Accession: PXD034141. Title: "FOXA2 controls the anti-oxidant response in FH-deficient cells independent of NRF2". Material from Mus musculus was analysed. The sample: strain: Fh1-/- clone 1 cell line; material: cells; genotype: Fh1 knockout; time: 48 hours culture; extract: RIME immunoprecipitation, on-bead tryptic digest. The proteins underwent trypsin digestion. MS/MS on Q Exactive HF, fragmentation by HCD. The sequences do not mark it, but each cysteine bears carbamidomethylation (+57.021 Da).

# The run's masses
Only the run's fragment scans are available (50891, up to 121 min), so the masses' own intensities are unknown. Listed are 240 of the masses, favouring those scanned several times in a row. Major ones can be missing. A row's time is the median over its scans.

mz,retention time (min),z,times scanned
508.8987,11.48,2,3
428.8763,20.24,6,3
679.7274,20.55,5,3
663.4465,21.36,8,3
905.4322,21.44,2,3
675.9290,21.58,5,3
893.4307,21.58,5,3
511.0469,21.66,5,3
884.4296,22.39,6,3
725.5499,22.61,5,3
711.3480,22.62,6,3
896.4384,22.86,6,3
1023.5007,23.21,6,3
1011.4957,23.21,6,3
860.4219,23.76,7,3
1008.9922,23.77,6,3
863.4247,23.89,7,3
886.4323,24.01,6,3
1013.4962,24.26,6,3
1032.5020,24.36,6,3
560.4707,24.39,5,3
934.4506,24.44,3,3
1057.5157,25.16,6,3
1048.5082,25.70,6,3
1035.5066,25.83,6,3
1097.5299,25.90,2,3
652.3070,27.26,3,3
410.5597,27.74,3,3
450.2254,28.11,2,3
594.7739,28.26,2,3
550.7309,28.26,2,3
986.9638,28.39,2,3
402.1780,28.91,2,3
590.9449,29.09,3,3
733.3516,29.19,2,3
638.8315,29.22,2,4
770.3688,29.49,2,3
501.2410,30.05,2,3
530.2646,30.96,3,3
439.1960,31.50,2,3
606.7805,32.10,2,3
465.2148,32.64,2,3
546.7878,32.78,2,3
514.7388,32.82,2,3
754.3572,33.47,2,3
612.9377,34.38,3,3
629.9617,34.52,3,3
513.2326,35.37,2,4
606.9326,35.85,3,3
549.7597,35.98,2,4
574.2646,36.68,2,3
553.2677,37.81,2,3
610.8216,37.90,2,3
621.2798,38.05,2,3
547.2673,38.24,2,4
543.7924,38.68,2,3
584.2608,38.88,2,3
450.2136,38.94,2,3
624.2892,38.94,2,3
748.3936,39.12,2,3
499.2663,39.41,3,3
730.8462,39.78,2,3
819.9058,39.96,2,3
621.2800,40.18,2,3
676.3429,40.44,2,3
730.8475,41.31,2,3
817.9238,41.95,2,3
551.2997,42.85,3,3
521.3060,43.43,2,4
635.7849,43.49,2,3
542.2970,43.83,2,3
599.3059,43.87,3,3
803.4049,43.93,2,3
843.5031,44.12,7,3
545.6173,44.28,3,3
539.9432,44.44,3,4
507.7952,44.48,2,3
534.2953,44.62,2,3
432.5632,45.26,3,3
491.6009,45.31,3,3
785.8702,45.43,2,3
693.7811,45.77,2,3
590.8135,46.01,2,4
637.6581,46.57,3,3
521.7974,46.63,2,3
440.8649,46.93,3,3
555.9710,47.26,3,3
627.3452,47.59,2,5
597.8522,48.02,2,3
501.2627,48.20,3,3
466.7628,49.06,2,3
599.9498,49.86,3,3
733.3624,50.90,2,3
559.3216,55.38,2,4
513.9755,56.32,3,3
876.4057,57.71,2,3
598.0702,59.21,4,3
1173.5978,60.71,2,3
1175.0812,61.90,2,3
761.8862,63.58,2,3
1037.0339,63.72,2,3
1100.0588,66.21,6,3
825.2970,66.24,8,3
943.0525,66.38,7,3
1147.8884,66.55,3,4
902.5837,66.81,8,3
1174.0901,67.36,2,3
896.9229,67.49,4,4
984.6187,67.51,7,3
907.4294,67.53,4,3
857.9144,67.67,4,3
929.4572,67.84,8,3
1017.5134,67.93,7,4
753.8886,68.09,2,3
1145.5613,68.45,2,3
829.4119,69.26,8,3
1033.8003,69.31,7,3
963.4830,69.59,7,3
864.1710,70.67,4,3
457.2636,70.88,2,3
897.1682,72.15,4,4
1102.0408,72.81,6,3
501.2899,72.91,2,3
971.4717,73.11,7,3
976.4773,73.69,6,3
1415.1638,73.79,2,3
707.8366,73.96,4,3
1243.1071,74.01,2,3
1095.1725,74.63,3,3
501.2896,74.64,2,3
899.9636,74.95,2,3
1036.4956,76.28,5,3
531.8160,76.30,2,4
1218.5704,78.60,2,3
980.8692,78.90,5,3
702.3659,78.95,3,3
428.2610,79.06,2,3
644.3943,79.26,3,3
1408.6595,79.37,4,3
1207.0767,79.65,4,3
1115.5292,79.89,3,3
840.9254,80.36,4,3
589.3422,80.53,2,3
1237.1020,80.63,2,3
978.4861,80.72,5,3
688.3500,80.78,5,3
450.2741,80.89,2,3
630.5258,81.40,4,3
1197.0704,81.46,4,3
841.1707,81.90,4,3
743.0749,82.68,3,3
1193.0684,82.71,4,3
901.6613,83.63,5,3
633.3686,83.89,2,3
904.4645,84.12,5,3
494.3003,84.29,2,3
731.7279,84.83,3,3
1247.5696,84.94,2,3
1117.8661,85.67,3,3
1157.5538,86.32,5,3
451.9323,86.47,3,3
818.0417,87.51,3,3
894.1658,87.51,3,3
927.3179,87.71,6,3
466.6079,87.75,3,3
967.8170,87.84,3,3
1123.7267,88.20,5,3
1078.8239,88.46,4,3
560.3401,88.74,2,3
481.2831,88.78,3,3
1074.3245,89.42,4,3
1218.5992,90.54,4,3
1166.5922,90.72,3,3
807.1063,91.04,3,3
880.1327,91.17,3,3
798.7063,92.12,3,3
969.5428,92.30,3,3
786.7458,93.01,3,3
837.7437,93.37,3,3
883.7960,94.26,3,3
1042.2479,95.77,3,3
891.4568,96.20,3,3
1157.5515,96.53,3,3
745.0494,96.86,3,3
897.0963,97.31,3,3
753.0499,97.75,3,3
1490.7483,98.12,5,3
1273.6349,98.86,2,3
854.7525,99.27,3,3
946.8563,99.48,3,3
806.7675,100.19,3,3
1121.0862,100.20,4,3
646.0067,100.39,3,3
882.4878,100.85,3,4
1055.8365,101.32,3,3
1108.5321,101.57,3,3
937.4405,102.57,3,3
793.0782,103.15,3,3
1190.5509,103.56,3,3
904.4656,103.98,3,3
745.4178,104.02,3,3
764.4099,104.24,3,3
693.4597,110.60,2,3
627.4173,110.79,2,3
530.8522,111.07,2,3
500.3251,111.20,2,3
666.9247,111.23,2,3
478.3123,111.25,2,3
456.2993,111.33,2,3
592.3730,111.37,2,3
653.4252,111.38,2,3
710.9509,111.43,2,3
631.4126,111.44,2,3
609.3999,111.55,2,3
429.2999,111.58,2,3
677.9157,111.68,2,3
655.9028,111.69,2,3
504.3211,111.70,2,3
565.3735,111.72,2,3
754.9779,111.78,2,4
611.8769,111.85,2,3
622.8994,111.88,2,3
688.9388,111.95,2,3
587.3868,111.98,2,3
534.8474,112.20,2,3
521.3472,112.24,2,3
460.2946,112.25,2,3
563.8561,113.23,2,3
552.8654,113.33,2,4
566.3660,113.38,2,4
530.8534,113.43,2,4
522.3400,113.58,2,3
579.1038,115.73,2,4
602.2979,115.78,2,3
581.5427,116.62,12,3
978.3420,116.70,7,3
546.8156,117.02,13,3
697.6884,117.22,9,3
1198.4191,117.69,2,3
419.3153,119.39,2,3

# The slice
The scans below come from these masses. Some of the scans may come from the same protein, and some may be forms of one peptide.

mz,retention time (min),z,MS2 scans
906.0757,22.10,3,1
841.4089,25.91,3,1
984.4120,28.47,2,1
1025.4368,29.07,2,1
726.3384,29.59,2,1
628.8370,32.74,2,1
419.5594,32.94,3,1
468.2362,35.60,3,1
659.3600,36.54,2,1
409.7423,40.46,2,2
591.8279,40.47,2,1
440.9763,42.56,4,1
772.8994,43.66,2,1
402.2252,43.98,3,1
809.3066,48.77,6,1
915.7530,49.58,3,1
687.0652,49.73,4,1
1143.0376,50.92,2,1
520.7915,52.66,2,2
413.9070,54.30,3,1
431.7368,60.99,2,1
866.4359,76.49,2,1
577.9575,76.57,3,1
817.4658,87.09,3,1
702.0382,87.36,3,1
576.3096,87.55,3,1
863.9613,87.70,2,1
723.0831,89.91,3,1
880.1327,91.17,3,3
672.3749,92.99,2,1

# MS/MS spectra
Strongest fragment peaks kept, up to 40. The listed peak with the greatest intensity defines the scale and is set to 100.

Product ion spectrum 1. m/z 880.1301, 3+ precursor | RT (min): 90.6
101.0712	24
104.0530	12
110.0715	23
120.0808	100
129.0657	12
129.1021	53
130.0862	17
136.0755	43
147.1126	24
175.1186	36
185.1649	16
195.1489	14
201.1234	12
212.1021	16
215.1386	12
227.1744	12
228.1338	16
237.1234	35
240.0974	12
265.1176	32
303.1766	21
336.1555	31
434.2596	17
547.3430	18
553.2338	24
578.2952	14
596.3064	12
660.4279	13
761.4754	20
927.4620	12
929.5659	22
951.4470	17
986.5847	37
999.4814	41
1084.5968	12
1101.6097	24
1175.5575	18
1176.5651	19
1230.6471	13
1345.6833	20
Leading candidate: TYALFIGDTVLVDEDGPATILTSVK (0.99)
Protein: FACT complex subunit SPT16 (Supt16h, Q920B9)
Fragment ions: 120.0808 immonium F, 129.1021 y1-H2O, 130.0862 y1-NH3, 136.0755 immonium Y, 147.1126 y1, 201.1234 TV internal, 215.1386 TI internal, 227.1744 IL internal, 237.1234 a2, 265.1176 b2, 336.1555 b3, 434.2596 y4, 547.3430 y5, 578.2952 b5-H2O, 596.3064 b5, 660.4279 y6, 761.4754 y7, 929.5659 y9, 986.5847 y10, 1101.6097 y11, 1230.6471 y12, 1345.6833 y13

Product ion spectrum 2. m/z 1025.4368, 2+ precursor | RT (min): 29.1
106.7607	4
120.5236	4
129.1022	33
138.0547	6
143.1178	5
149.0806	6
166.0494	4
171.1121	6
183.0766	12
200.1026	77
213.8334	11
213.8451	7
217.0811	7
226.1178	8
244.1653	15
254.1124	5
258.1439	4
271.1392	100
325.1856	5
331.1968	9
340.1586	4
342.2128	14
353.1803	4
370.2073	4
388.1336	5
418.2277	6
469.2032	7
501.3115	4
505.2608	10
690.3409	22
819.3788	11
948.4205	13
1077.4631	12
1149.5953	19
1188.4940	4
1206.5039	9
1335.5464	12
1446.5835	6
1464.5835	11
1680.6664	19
Leading candidate: AQAVSEEEEEEEGQSSSPK (0.99)
Protein: ATP-dependent RNA helicase DDX24 (Ddx24, Q9ESV0)
Fragment ions: 129.1022 y1-H2O, 143.1178 AV-CO internal, 171.1121 AV internal, 183.0766 b2-NH3, 200.1026 b2, 217.0811 SE internal, 244.1653 y2, 254.1124 b3-NH3, 258.1439 AVS internal, 271.1392 b3, 331.1968 y3, 342.2128 a4, 353.1803 b4-NH3, 370.2073 b4, 388.1336 EEE internal, 418.2277 y4, 505.2608 y5, 690.3409 y7, 819.3788 y8, 948.4205 y9, 1077.4631 y10, 1188.4940 y11-H2O, 1206.5039 y11, 1335.5464 y12, 1446.5835 y13-H2O, 1464.5835 y13, 1680.6664 y15

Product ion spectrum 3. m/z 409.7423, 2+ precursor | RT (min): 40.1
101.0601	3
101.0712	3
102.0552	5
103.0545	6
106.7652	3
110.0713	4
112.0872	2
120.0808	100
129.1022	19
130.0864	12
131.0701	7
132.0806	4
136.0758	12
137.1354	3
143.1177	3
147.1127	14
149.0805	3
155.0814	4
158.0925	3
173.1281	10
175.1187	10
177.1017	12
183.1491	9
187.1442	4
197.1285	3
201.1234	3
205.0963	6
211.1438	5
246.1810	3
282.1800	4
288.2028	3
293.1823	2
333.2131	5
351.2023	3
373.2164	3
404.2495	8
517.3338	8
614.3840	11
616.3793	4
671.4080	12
Leading candidate: FGPLASVK (0.90); else FGPALSVK (0.05)
Protein: U2 snRNP-associated SURP motif-containing protein (U2surp, Q6NV83)
Fragment ions, taking the likeliest candidate: 120.0808 immonium F, 129.1022 y1-H2O, 130.0864 y1-NH3, 147.1127 y1, 155.0814 GP internal, 177.1017 a2, 183.1491 PL-CO internal, 205.0963 b2, 211.1438 PL internal, 246.1810 y2, 282.1800 PLA internal, 333.2131 y3, 404.2495 y4, 517.3338 y5, 614.3840 y6, 671.4080 y7

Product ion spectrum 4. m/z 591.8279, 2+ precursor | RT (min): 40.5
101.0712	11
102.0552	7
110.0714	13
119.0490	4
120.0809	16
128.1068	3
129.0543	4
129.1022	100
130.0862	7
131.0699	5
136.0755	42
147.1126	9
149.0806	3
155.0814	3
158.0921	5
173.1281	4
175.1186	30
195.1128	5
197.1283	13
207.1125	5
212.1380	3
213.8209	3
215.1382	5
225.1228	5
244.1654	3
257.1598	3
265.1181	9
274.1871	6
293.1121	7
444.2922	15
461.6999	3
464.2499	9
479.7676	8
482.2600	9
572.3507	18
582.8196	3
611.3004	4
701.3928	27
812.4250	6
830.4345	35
Leading candidate: (-17.03)-QLKEEQGLVR (0.99)
Protein: rRNA-processing protein UTP23 homolog (Utp23, Q9CX11)
Fragment ions: 101.0712 immonium Q, 102.0552 immonium E, 158.0921 y1-NH3, 175.1186 y1, 197.1283 a2, 207.1125 b2-H2O, 225.1228 b2, 257.1598 y2-NH3, 274.1871 y2, 444.2922 y4, 464.2499 b4-H2O, 479.7676 y8²⁺, 482.2600 b4, 572.3507 y5, 582.8196 prec-H2O²⁺, 611.3004 b5, 701.3928 y6, 812.4250 y7-H2O, 830.4345 y7

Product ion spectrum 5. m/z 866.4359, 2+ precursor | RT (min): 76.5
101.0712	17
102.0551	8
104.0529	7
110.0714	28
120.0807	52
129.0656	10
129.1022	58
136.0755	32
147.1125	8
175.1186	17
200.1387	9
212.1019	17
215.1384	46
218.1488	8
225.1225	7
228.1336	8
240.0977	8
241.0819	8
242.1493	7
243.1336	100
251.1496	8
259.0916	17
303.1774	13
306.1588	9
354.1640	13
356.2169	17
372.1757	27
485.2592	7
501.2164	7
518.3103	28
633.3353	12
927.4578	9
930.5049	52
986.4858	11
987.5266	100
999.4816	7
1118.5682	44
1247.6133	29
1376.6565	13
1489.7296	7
Leading candidate: IELEEMGPSLDLVMR (0.99)
Protein: Ribosome production factor 2 homolog (Rpf2, Q9JJ80)
Fragment ions: 102.0551 immonium E, 104.0529 immonium M, 175.1186 y1, 215.1384 a2, 225.1225 b2-H2O, 241.0819 EE-H2O internal, 243.1336 b2, 259.0916 EE internal, 306.1588 y2, 354.1640 ELE-H2O internal, 356.2169 b3, 372.1757 ELE internal, 485.2592 b4, 501.2164 ELEE internal, 518.3103 y4, 633.3353 y5, 930.5049 y8, 987.5266 y9, 1118.5682 y10, 1247.6133 y11, 1376.6565 y12, 1489.7296 y13

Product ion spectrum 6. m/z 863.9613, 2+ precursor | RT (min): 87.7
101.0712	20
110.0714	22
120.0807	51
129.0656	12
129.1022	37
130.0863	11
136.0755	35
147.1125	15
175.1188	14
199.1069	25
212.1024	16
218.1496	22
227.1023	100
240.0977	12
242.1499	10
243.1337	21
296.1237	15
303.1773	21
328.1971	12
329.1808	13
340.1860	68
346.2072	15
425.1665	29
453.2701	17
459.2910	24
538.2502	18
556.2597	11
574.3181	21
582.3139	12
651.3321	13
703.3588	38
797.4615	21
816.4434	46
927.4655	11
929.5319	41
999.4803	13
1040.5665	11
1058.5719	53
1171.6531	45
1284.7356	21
Leading candidate: ESPELLELIEDLQAK (0.99)
Protein: Something about silencing protein 10 (Utp3, Q9JI13)
Fragment ions: 101.0712 immonium Q, 129.1022 y1-H2O, 130.0863 y1-NH3, 147.1125 y1, 199.1069 PE-CO internal, 218.1496 y2, 227.1023 PE internal, 242.1499 LQ internal, 243.1337 EL internal, 296.1237 b3-H2O, 328.1971 y3-H2O, 329.1808 y3-NH3, 340.1860 PEL internal, 346.2072 y3, 425.1665 b4-H2O, 453.2701 PELL internal, 459.2910 y4, 538.2502 b5-H2O, 556.2597 b5, 574.3181 y5, 582.3139 PELLE internal, 651.3321 b6-H2O, 703.3588 y6, 816.4434 y7, 929.5319 y8, 1040.5665 y9-H2O, 1058.5719 y9, 1171.6531 y10, 1284.7356 y11

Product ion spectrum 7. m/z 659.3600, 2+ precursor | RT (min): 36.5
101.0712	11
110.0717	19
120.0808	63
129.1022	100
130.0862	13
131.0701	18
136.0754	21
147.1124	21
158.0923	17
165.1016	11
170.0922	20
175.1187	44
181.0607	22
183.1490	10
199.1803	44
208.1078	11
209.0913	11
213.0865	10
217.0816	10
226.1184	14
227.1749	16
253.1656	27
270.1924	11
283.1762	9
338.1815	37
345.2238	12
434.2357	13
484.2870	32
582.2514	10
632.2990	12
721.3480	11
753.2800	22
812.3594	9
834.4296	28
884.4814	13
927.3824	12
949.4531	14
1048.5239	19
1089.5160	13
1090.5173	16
Leading candidate: IRVDLASETASR (0.99)
Protein: RNA-binding protein 34 (Rbm34, Q8C5L7)
Fragment ions: 158.0923 y1-NH3, 175.1187 y1, 253.1656 b2-NH3, 270.1924 b2, 434.2357 y4, 484.2870 b4, 632.2990 y6-H2O, 721.3480 y7, 834.4296 y8, 884.4814 b8, 949.4531 y9, 1048.5239 y10

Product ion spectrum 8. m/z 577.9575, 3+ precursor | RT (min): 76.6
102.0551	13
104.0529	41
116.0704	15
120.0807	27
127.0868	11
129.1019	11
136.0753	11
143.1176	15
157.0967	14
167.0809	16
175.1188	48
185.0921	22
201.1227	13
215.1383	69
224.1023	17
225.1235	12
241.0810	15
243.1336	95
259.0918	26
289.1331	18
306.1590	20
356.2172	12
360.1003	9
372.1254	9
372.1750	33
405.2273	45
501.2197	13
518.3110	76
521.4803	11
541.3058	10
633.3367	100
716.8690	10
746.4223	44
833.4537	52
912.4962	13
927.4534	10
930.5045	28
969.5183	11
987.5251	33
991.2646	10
The same neutral mass as scan 5, in a different charge state and at about the same time. Recurring here: scan 5's b2, b3, y1, y2, y4, y5, y8 and y9.
Leading candidate: IELEEMGPSLDLVMR (0.99)
Protein: Ribosome production factor 2 homolog (Rpf2, Q9JJ80)
Fragment ions: 102.0551 immonium E, 104.0529 immonium M, 157.0967 PS-CO internal, 167.0809 PS-H2O internal, 175.1188 y1, 185.0921 PS internal, 201.1227 SL internal, 215.1383 a2, 225.1235 b2-H2O, 241.0810 EE-H2O internal, 243.1336 b2, 259.0918 EE internal, 289.1331 y2-NH3, 306.1590 y2, 356.2172 b3, 372.1750 ELE internal, 405.2273 y3, 501.2197 ELEE internal, 518.3110 y4, 633.3367 y5, 746.4223 y6, 833.4537 y7, 912.4962 y8-H2O, 930.5045 y8, 969.5183 y9-H2O, 987.5251 y9

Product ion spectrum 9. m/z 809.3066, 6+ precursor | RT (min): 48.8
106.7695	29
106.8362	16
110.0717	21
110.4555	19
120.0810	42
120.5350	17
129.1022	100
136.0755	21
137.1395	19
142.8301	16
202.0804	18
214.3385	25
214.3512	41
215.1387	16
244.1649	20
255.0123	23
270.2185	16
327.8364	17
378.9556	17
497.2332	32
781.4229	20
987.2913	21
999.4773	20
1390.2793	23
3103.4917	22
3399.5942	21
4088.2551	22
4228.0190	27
Leading candidate: unknown

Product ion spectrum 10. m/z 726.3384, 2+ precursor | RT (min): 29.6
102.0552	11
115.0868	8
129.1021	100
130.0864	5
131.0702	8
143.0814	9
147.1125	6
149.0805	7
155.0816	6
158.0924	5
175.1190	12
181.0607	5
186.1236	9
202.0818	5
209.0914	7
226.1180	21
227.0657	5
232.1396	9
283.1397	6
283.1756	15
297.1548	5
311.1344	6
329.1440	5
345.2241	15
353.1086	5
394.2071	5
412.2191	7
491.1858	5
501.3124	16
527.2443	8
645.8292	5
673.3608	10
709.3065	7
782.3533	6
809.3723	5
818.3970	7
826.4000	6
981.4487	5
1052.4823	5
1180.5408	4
Leading candidate: AAEGAAAQN(+0.98)EYEVK (0.85); else something unlisted (0.15)
Protein: ATP-dependent RNA helicase DDX24 (Ddx24, Q9ESV0)
Fragment ions: 102.0552 immonium E, 115.0868 a2, 129.1021 y1-H2O, 130.0864 y1-NH3, 143.0814 b2, 147.1125 y1, 311.1344 b4-H2O, 329.1440 b4, 782.3533 y6, 981.4487 y8, 1052.4823 y9, 1180.5408 y11

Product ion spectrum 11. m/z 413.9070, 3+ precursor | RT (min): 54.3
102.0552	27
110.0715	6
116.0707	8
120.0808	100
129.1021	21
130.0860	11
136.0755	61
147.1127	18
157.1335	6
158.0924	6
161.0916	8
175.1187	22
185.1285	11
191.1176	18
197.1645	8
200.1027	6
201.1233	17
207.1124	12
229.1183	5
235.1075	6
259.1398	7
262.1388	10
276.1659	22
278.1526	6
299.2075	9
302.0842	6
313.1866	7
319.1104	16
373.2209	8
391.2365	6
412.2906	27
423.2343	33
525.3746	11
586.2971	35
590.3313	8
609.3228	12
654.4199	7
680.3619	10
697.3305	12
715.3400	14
Leading candidate: KAVILEYFTR (0.99)
Protein: Ribonuclease P protein subunit p29 (Pop4, Q9CR08)
Fragment ions: 102.0552 immonium E, 120.0808 immonium F, 136.0755 immonium Y, 158.0924 y1-NH3, 175.1187 y1, 259.1398 y2-NH3, 276.1659 y2, 299.2075 b3, 412.2906 b4, 423.2343 y3, 525.3746 b5, 586.2971 y4, 654.4199 b6, 697.3305 y5-H2O, 715.3400 y5

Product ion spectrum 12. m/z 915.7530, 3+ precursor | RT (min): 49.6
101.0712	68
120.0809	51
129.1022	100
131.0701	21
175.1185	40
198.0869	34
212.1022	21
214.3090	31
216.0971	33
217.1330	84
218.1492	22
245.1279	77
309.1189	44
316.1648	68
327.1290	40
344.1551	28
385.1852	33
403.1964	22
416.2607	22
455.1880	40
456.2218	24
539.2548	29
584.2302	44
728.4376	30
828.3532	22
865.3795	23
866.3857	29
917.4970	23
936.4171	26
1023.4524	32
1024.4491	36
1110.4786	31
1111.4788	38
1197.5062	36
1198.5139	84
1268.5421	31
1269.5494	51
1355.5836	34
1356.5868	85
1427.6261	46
Leading candidate: QSQQEVEEEEREEEEEAQIIQR (0.90)
Protein: Something about silencing protein 10 (Utp3, Q9JI13)
Fragment ions: 101.0712 a1, 175.1185 y1, 198.0869 b2-H2O, 216.0971 b2, 327.1290 b3-NH3, 344.1551 b3, 416.2607 y3, 455.1880 b4-NH3, 584.2302 b5-NH3, 728.4376 y6

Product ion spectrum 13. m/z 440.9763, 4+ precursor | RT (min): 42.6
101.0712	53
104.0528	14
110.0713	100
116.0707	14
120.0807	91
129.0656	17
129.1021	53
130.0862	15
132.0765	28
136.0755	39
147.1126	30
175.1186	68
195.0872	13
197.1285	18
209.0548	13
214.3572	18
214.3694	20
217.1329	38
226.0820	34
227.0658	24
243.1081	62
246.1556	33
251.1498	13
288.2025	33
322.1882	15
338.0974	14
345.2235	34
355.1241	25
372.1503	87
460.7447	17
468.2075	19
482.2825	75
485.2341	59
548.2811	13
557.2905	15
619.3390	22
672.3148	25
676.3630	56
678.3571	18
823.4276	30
Leading candidate: NQELIQDPFGHHVAR (0.99)
Protein: Nucleolar protein 9 (Nop9, Q8BMC4)
Fragment ions: 101.0712 immonium Q, 110.0713 immonium H, 120.0807 immonium F, 175.1186 y1, 195.0872 GH internal, 226.0820 b2-NH3, 243.1081 b2, 246.1556 y2, 345.2235 y3, 355.1241 b3-NH3, 372.1503 b3, 460.7447 y8²⁺, 468.2075 b4-NH3, 482.2825 y4, 485.2341 b4, 619.3390 y5, 676.3630 y6, 823.4276 y7

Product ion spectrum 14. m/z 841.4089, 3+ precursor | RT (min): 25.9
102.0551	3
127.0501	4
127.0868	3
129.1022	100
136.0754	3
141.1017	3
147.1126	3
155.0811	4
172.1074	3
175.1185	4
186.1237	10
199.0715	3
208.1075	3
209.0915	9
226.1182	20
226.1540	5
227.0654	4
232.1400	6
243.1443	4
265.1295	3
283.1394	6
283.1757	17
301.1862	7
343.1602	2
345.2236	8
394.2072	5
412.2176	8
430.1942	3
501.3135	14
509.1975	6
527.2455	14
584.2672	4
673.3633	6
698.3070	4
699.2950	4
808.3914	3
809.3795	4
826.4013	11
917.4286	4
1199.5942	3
Leading candidate: none found

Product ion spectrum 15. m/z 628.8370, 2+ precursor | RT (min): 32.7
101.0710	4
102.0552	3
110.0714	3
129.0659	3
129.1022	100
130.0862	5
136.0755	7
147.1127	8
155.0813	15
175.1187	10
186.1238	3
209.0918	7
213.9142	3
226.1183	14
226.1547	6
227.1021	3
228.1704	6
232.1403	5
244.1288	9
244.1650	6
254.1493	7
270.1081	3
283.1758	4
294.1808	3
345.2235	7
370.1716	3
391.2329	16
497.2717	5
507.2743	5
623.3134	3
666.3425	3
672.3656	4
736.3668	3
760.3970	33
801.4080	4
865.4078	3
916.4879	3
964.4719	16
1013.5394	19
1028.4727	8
Leading candidate: KDPGVPNSAPFK (0.99)
Protein: Guanine nucleotide-binding protein-like 3 (Gnl3, Q8CI11)
Fragment ions: 129.1022 y1-H2O, 130.0862 y1-NH3, 147.1127 y1, 226.1183 b2-H2O, 227.1021 b2-NH3, 244.1288 b2, 254.1493 PGV internal, 270.1081 DPG internal, 294.1808 y2, 370.1716 PNSA internal, 391.2329 y3, 497.2717 b5, 507.2743 y10²⁺, 760.3970 y7, 916.4879 y9, 1013.5394 y10

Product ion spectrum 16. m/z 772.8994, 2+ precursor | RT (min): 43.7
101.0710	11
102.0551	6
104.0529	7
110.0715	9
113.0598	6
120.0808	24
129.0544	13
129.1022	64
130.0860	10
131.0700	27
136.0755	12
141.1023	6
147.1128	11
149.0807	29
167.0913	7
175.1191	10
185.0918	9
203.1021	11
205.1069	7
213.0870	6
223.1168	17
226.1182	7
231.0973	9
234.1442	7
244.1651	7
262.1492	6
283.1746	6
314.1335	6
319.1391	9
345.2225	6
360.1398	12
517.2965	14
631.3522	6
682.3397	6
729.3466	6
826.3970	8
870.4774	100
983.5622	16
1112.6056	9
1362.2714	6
Leading candidate: TTTEELPAAAQAVSR (0.99)
Protein: Centrosomal protein 20 (Cep20, Q9CZS3)
Fragment ions: 101.0710 immonium Q, 102.0551 immonium E, 175.1191 y1, 185.0918 b2-H2O, 203.1021 b2, 262.1492 y2, 360.1398 TEE internal, 631.3522 y6, 870.4774 y9, 983.5622 y10, 1112.6056 y11

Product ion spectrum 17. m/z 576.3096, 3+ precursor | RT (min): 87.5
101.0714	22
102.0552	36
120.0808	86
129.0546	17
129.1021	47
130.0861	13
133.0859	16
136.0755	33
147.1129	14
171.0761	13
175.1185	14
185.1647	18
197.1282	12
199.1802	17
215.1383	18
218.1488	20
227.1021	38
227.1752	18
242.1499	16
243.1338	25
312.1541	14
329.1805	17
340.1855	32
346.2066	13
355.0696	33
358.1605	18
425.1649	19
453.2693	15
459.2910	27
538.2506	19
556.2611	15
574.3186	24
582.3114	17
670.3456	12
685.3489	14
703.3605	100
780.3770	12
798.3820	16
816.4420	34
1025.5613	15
The same neutral mass as scan 6, at another charge and at about the same time. The peaks in common include scan 6's b5, y1, y2, y3, y4, y5, y6 and y7.
Leading candidate: ESPELLELIEDLQAK (0.99)
Protein: Something about silencing protein 10 (Utp3, Q9JI13)
Fragment ions: 101.0714 immonium Q, 102.0552 a1, 129.1021 y1-H2O, 130.0861 y1-NH3, 147.1129 y1, 199.1802 LL-CO internal, 215.1383 EL-CO internal, 218.1488 y2, 227.1021 PE internal, 227.1752 LL internal, 242.1499 LQ internal, 243.1338 EL internal, 329.1805 y3-NH3, 340.1855 PEL internal, 346.2066 y3, 358.1605 IED internal, 425.1649 b4-H2O, 453.2693 PELL internal, 459.2910 y4, 538.2506 b5-H2O, 556.2611 b5, 574.3186 y5, 582.3114 PELLE internal, 685.3489 y6-H2O, 703.3605 y6, 780.3770 b7-H2O, 798.3820 b7, 816.4420 y7

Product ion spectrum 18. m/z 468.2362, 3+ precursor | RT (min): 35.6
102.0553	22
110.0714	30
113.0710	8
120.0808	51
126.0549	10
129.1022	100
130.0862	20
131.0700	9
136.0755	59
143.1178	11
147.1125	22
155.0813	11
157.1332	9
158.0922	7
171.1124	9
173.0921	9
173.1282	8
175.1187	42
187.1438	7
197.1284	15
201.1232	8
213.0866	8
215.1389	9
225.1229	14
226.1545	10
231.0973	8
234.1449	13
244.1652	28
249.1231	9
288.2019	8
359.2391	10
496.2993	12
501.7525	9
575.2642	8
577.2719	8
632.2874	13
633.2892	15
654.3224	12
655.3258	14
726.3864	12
Leading candidate: ETRKNENAESPK (0.75); else something unlisted (0.25)
Fragment ions: 102.0553 a1, 129.1022 y1-H2O, 130.0862 y1-NH3, 147.1125 y1, 213.0866 b2-H2O, 226.1545 y2-H2O, 231.0973 b2, 244.1652 y2

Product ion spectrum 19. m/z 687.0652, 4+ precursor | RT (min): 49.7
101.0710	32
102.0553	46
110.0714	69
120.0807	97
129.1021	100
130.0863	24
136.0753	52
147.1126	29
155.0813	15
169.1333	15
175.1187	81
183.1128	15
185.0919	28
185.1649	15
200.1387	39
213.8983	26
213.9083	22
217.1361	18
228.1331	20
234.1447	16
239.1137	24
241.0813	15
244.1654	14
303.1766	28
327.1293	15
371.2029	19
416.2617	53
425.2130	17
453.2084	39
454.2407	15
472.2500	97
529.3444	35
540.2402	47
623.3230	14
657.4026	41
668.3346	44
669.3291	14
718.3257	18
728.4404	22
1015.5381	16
Same neutral mass as scan 12, in a different charge state and at about the same time. The peaks in common include scan 12's y1, y3 and y6.
Leading candidate: QSQQEVEEEEREEEEEAQIIQR (0.90)
Protein: Something about silencing protein 10 (Utp3, Q9JI13)
Fragment ions: 101.0710 a1, 102.0553 immonium E, 175.1187 y1, 303.1766 y2, 327.1293 b3-NH3, 416.2617 y3, 529.3444 y4, 657.4026 y5, 728.4404 y6

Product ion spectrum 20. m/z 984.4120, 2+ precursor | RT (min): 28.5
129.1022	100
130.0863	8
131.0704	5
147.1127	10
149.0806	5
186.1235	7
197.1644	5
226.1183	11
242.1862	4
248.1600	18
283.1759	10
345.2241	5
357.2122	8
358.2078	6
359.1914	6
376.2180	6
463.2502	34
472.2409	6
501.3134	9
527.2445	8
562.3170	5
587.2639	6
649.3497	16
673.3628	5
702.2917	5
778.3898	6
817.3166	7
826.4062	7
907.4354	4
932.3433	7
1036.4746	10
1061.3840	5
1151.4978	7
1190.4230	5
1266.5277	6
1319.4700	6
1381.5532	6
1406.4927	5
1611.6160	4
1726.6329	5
Leading candidate: KLDDDDDDEEESVSQTK (0.99)
Protein: RNA-binding protein 34 (Rbm34, Q8C5L7)
Fragment ions: 129.1022 y1-H2O, 130.0863 y1-NH3, 147.1127 y1, 242.1862 b2, 248.1600 y2, 357.2122 b3, 358.2078 y3-H2O, 359.1914 y3-NH3, 376.2180 y3, 463.2502 y4, 472.2409 b4, 562.3170 y5, 587.2639 b5, 649.3497 y6, 702.2917 b6, 778.3898 y7, 817.3166 b7, 907.4354 y8, 932.3433 b8, 1036.4746 y9, 1061.3840 b9, 1151.4978 y10, 1190.4230 b10, 1266.5277 y11, 1319.4700 b11, 1381.5532 y12, 1406.4927 b12, 1611.6160 y14, 1726.6329 y15

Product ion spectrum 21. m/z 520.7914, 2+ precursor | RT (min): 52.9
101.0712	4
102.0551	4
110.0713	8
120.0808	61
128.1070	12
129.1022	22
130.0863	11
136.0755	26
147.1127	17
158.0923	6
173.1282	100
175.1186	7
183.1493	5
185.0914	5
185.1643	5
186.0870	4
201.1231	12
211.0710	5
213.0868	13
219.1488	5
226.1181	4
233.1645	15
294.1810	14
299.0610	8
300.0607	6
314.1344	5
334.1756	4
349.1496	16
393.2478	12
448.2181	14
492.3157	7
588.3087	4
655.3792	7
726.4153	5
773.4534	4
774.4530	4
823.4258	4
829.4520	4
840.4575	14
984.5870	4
Leading candidate: SINAYVVFK (0.99)
Protein: RNA-binding protein 34 (Rbm34, Q8C5L7)
Fragment ions: 120.0808 immonium F, 129.1022 y1-H2O, 130.0863 y1-NH3, 136.0755 immonium Y, 147.1127 y1, 158.0923 NA-CO internal, 173.1282 a2, 186.0870 NA internal, 201.1231 b2, 294.1810 y2, 334.1756 AYV internal, 349.1496 NAY internal, 393.2478 y3, 448.2181 NAYV internal, 492.3157 y4, 655.3792 y5, 726.4153 y6, 823.4258 y7-NH3, 840.4575 y7

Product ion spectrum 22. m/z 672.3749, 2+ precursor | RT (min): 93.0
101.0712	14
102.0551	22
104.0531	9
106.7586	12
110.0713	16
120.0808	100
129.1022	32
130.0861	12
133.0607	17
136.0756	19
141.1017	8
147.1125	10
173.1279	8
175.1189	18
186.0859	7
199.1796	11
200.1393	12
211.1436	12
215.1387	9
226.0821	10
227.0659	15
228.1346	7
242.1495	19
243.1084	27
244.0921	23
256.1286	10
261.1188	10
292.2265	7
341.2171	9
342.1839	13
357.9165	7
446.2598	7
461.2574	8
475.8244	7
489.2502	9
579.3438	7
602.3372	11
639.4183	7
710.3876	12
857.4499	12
Leading candidate: TPGIPLMFIIQN (0.99)
Protein: rRNA-processing protein UTP23 homolog (Utp23, Q9CX11)
Fragment ions: 101.0712 immonium Q, 104.0531 immonium M, 120.0808 immonium F, 133.0607 y1, 228.1346 a3, 243.1084 y2-H2O, 244.0921 y2-NH3, 256.1286 b3, 261.1188 y2, 342.1839 PLM internal, 489.2502 PLMF internal, 579.3438 b6, 602.3372 PLMFI internal, 710.3876 b7, 857.4499 b8

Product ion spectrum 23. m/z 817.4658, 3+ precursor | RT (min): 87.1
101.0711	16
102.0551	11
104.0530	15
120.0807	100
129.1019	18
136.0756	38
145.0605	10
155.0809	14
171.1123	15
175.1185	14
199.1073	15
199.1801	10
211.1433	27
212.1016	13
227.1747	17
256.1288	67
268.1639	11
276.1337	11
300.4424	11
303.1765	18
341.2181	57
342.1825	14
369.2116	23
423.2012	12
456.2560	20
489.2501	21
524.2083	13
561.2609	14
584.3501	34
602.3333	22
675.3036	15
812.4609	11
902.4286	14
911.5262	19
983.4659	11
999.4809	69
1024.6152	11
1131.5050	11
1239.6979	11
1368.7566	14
Leading candidate: TPGIPLMFIIQNTIVLDKPSPR (0.90)
Protein: rRNA-processing protein UTP23 homolog (Utp23, Q9CX11)
Fragment ions: 101.0711 immonium Q, 104.0530 immonium M, 120.0807 immonium F, 155.0809 PG internal, 171.1123 a2, 175.1185 y1, 199.1073 b2, 199.1801 II-CO internal, 211.1433 IP internal, 227.1747 II internal, 256.1288 b3, 268.1639 PGI internal, 341.2181 a4, 342.1825 PLM internal, 369.2116 b4, 456.2560 y4, 489.2501 PLMF internal, 584.3501 y5, 602.3333 PLMFI internal, 812.4609 y7, 911.5262 y8, 1024.6152 y9, 1239.6979 y11

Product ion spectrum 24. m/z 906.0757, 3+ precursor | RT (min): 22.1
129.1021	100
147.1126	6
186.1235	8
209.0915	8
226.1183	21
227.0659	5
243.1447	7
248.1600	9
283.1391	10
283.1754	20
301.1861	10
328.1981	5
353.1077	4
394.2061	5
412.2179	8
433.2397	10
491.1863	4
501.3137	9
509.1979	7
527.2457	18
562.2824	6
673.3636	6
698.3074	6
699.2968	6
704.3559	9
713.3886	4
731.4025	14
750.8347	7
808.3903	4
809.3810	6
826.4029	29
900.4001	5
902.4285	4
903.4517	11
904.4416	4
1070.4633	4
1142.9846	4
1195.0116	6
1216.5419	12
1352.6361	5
Leading candidate: KAQGGQASEEGADRN(+0.98)GGPGEDAAEGQTK (0.80); else something unlisted (0.20)
Protein: Cell growth-regulating nucleolar protein (Lyar, Q08288), if the peptide is right
Fragment ions: 129.1021 y1-H2O, 147.1126 y1, 248.1600 y2, 328.1981 b3, 433.2397 y4, 562.2824 y5, 704.3559 y7, 750.8347 b15²⁺, 900.4001 prec-NH3³⁺, 1195.0116 y25²⁺, 1216.5419 y13

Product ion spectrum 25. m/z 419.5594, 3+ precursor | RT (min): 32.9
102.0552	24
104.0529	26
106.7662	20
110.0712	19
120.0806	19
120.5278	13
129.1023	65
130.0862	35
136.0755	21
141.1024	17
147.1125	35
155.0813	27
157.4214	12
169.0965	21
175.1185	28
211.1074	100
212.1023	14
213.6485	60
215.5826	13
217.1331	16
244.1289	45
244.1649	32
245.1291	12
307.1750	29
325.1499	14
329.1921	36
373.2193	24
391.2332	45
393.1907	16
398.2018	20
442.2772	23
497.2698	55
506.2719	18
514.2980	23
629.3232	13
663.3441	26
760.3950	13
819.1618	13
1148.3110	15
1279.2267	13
The same neutral mass as scan 15, in a different charge state and at about the same time. Shared peaks include that scan's b2, b5, y1, y3 and y7.
Leading candidate: KDPGVPNSAPFK (0.99)
Protein: Guanine nucleotide-binding protein-like 3 (Gnl3, Q8CI11)
Fragment ions: 120.0806 immonium F, 129.1023 y1-H2O, 130.0862 y1-NH3, 147.1125 y1, 244.1289 b2, 373.2193 y3-H2O, 391.2332 y3, 398.2018 b4, 497.2698 b5, 663.3441 y6, 760.3950 y7

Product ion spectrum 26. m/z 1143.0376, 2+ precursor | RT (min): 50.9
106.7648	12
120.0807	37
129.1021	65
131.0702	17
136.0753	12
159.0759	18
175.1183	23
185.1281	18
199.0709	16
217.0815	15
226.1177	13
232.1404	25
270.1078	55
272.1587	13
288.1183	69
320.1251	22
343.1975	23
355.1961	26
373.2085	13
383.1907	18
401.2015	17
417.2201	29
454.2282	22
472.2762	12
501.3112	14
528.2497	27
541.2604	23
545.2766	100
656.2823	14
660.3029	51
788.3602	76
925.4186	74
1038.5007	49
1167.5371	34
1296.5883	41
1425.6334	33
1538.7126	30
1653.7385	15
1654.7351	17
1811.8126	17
Leading candidate: ESALASADLEEELHQDQGQGR via the M+2 peak (0.99)
Protein: RNA-binding protein 34 (Rbm34, Q8C5L7)
Fragment ions: 159.0759 SA internal, 175.1183 y1, 185.1281 AL internal, 199.0709 b2-H2O, 217.0815 b2, 232.1404 y2, 270.1078 b3-H2O, 272.1587 SAL internal, 288.1183 b3, 343.1975 SALA internal, 373.2085 a4, 383.1907 b4-H2O, 401.2015 b4, 417.2201 y4, 454.2282 b5-H2O, 528.2497 y5-NH3, 541.2604 b6-H2O, 545.2766 y5, 660.3029 y6, 788.3602 y7, 925.4186 y8, 1038.5007 y9, 1167.5371 y10, 1296.5883 y11, 1425.6334 y12, 1538.7126 y13, 1653.7385 y14, 1654.7351 y14 M+1, 1811.8126 y16

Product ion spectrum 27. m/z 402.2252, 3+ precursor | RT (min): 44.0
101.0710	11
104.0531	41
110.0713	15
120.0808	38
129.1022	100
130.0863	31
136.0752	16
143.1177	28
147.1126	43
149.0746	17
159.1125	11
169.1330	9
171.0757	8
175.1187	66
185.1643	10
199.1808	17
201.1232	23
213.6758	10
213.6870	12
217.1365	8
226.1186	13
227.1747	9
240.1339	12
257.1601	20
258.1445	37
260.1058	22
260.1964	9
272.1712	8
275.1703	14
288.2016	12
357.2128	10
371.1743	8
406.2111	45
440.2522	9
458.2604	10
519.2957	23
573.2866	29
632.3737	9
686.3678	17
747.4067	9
Leading candidate: TDKLDLLMQK (0.99)
Protein: ATP-dependent RNA helicase DDX24 (Ddx24, Q9ESV0)
Fragment ions: 101.0710 immonium Q, 104.0531 immonium M, 129.1022 y1-H2O, 130.0863 y1-NH3, 147.1126 y1, 257.1601 y2-H2O, 258.1445 y2-NH3, 275.1703 y2, 357.2128 DKL internal, 406.2111 y3, 440.2522 b4-H2O, 458.2604 b4, 519.2957 y4, 573.2866 b5, 632.3737 y5, 686.3678 b6, 747.4067 y6

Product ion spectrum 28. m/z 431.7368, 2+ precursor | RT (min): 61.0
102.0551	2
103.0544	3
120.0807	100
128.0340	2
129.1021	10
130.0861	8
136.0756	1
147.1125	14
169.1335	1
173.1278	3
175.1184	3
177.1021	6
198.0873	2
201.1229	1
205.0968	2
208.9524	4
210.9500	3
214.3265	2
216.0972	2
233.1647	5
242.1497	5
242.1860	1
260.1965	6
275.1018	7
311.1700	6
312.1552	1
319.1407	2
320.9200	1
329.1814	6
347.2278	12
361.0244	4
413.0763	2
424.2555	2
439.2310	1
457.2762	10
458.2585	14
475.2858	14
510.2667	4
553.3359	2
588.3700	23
Leading candidate: (+42.01)-MTISQLK (0.75); else something unlisted (0.25)
Protein: Zinc finger protein 462 (Znf462, B1AWL2) (or a close relative), if the peptide is right
Fragment ions: 129.1021 y1-H2O, 130.0861 y1-NH3, 147.1125 y1, 242.1860 y2-H2O, 260.1965 y2, 275.1018 b2, 311.1700 ISQ-H2O internal, 329.1814 ISQ internal, 457.2762 y4-H2O, 458.2585 y4-NH3, 475.2858 y4, 588.3700 y5

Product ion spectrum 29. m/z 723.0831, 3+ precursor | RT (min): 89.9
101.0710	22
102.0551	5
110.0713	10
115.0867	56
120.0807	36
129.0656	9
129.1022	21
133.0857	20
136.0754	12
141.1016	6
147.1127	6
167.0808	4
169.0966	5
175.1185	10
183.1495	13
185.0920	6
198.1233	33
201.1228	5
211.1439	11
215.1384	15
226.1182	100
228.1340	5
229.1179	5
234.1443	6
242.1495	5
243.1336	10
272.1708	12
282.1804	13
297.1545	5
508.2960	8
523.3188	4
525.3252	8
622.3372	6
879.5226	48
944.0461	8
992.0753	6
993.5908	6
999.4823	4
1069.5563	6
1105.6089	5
Leading candidate: (+42.01)-AAPQPLALQLEQLLNPRPR (0.90)
Protein: Protein AATF (Aatf, Q9JKX4)
Fragment ions: 101.0710 immonium Q, 102.0551 immonium E, 167.0808 b2-H2O, 175.1185 y1, 185.0920 b2, 272.1708 y2, 282.1804 PLA internal, 297.1545 APQ internal, 508.2960 y4-NH3, 523.3188 PLALQ internal, 525.3252 y4, 622.3372 y5-NH3, 879.5226 y15²⁺, 992.0753 y17²⁺, 993.5908 y8, 1105.6089 y9-NH3

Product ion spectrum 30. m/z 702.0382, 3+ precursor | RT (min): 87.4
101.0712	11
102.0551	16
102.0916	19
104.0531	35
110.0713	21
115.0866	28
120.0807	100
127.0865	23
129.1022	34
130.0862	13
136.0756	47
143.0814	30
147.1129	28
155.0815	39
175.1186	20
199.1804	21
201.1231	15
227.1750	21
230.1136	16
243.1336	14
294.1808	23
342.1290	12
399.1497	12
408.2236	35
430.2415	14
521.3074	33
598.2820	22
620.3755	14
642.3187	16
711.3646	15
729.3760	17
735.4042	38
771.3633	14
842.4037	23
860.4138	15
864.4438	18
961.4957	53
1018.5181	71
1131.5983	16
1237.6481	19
Leading candidate: AASEGLSLMLIGPEDVINFK (0.99)
Protein: ATP-dependent RNA helicase DDX24 (Ddx24, Q9ESV0)
Fragment ions: 102.0551 immonium E, 104.0531 immonium M, 115.0866 a2, 120.0807 immonium F, 127.0865 GP-CO internal, 129.1022 y1-H2O, 130.0862 y1-NH3, 143.0814 b2, 147.1129 y1, 155.0815 GP internal, 199.1804 LI-CO internal, 201.1231 LS internal, 227.1750 LI internal, 230.1136 b3, 294.1808 y2, 342.1290 PED internal, 399.1497 GPED internal, 408.2236 y3, 521.3074 y4, 598.2820 b7-H2O, 620.3755 y5, 711.3646 b8-H2O, 729.3760 b8, 735.4042 y6, 842.4037 b9-H2O, 860.4138 b9, 864.4438 y7, 961.4957 y8, 1018.5181 y9, 1131.5983 y10

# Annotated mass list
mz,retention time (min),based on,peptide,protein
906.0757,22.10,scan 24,KAQGGQASEEGADRN(+0.98)GGPGEDAAEGQTK (uncertain),"Lyar, if the peptide is right"
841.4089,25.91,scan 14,unknown,-
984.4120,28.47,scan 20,KLDDDDDDEEESVSQTK,Rbm34
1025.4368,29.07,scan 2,AQAVSEEEEEEEGQSSSPK,Ddx24
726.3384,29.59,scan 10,AAEGAAAQN(+0.98)EYEVK,Ddx24
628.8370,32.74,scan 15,KDPGVPNSAPFK,Gnl3
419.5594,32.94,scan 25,KDPGVPNSAPFK,Gnl3
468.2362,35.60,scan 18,ETRKNENAESPK (uncertain),-
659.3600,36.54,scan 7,IRVDLASETASR,Rbm34
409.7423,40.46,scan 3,FGPLASVK,U2surp
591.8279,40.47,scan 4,(-17.03)-QLKEEQGLVR,Utp23
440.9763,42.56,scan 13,NQELIQDPFGHHVAR,Nop9
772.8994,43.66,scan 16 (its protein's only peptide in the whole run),TTTEELPAAAQAVSR,Cep20 (rests on one peptide)
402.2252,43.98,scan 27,TDKLDLLMQK,Ddx24
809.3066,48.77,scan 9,unknown,-
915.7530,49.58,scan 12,QSQQEVEEEEREEEEEAQIIQR,Utp3
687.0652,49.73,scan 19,QSQQEVEEEEREEEEEAQIIQR,Utp3
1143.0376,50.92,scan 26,ESALASADLEEELHQDQGQGR via the M+2 peak,Rbm34
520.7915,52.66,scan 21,SINAYVVFK,Rbm34
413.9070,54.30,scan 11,KAVILEYFTR,Pop4
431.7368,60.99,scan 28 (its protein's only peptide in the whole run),(+42.01)-MTISQLK (uncertain),"Znf462 (or a close relative), if the peptide is right (rests on one peptide)"
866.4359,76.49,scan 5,IELEEMGPSLDLVMR,Rpf2
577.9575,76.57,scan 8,IELEEMGPSLDLVMR,Rpf2
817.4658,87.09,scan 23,TPGIPLMFIIQNTIVLDKPSPR,Utp23
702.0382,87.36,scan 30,AASEGLSLMLIGPEDVINFK,Ddx24
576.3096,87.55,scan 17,ESPELLELIEDLQAK,Utp3
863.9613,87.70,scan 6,ESPELLELIEDLQAK,Utp3
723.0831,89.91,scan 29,(+42.01)-AAPQPLALQLEQLLNPRPR,Aatf
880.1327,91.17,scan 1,TYALFIGDTVLVDEDGPATILTSVK,Supt16h
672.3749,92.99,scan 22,TPGIPLMFIIQN,Utp23

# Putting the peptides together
- Scans 2, 10, 27 and 30: 4 peptides of ATP-dependent RNA helicase DDX24 (Ddx24, Q9ESV0). These scans cover residues 76-94, 108-121, 532-541 and 681-700 of its 857 residues.
- Scans 4, 22 and 23: 3 peptides of rRNA-processing protein UTP23 homolog (Utp23, Q9CX11). These scans cover residues 132-153 and 177-186 of its 249 residues.
- Scans 6, 12, 17 and 19: 2 peptides of Something about silencing protein 10 (Utp3, Q9JI13). These scans cover residues 145-166 and 218-232 of its 469 residues.
- Scans 7, 20, 21 and 26: 4 peptides of RNA-binding protein 34 (Rbm34, Q8C5L7). These scans cover residues 81-97, 124-144, 247-255 and 277-288 of its 442 residues.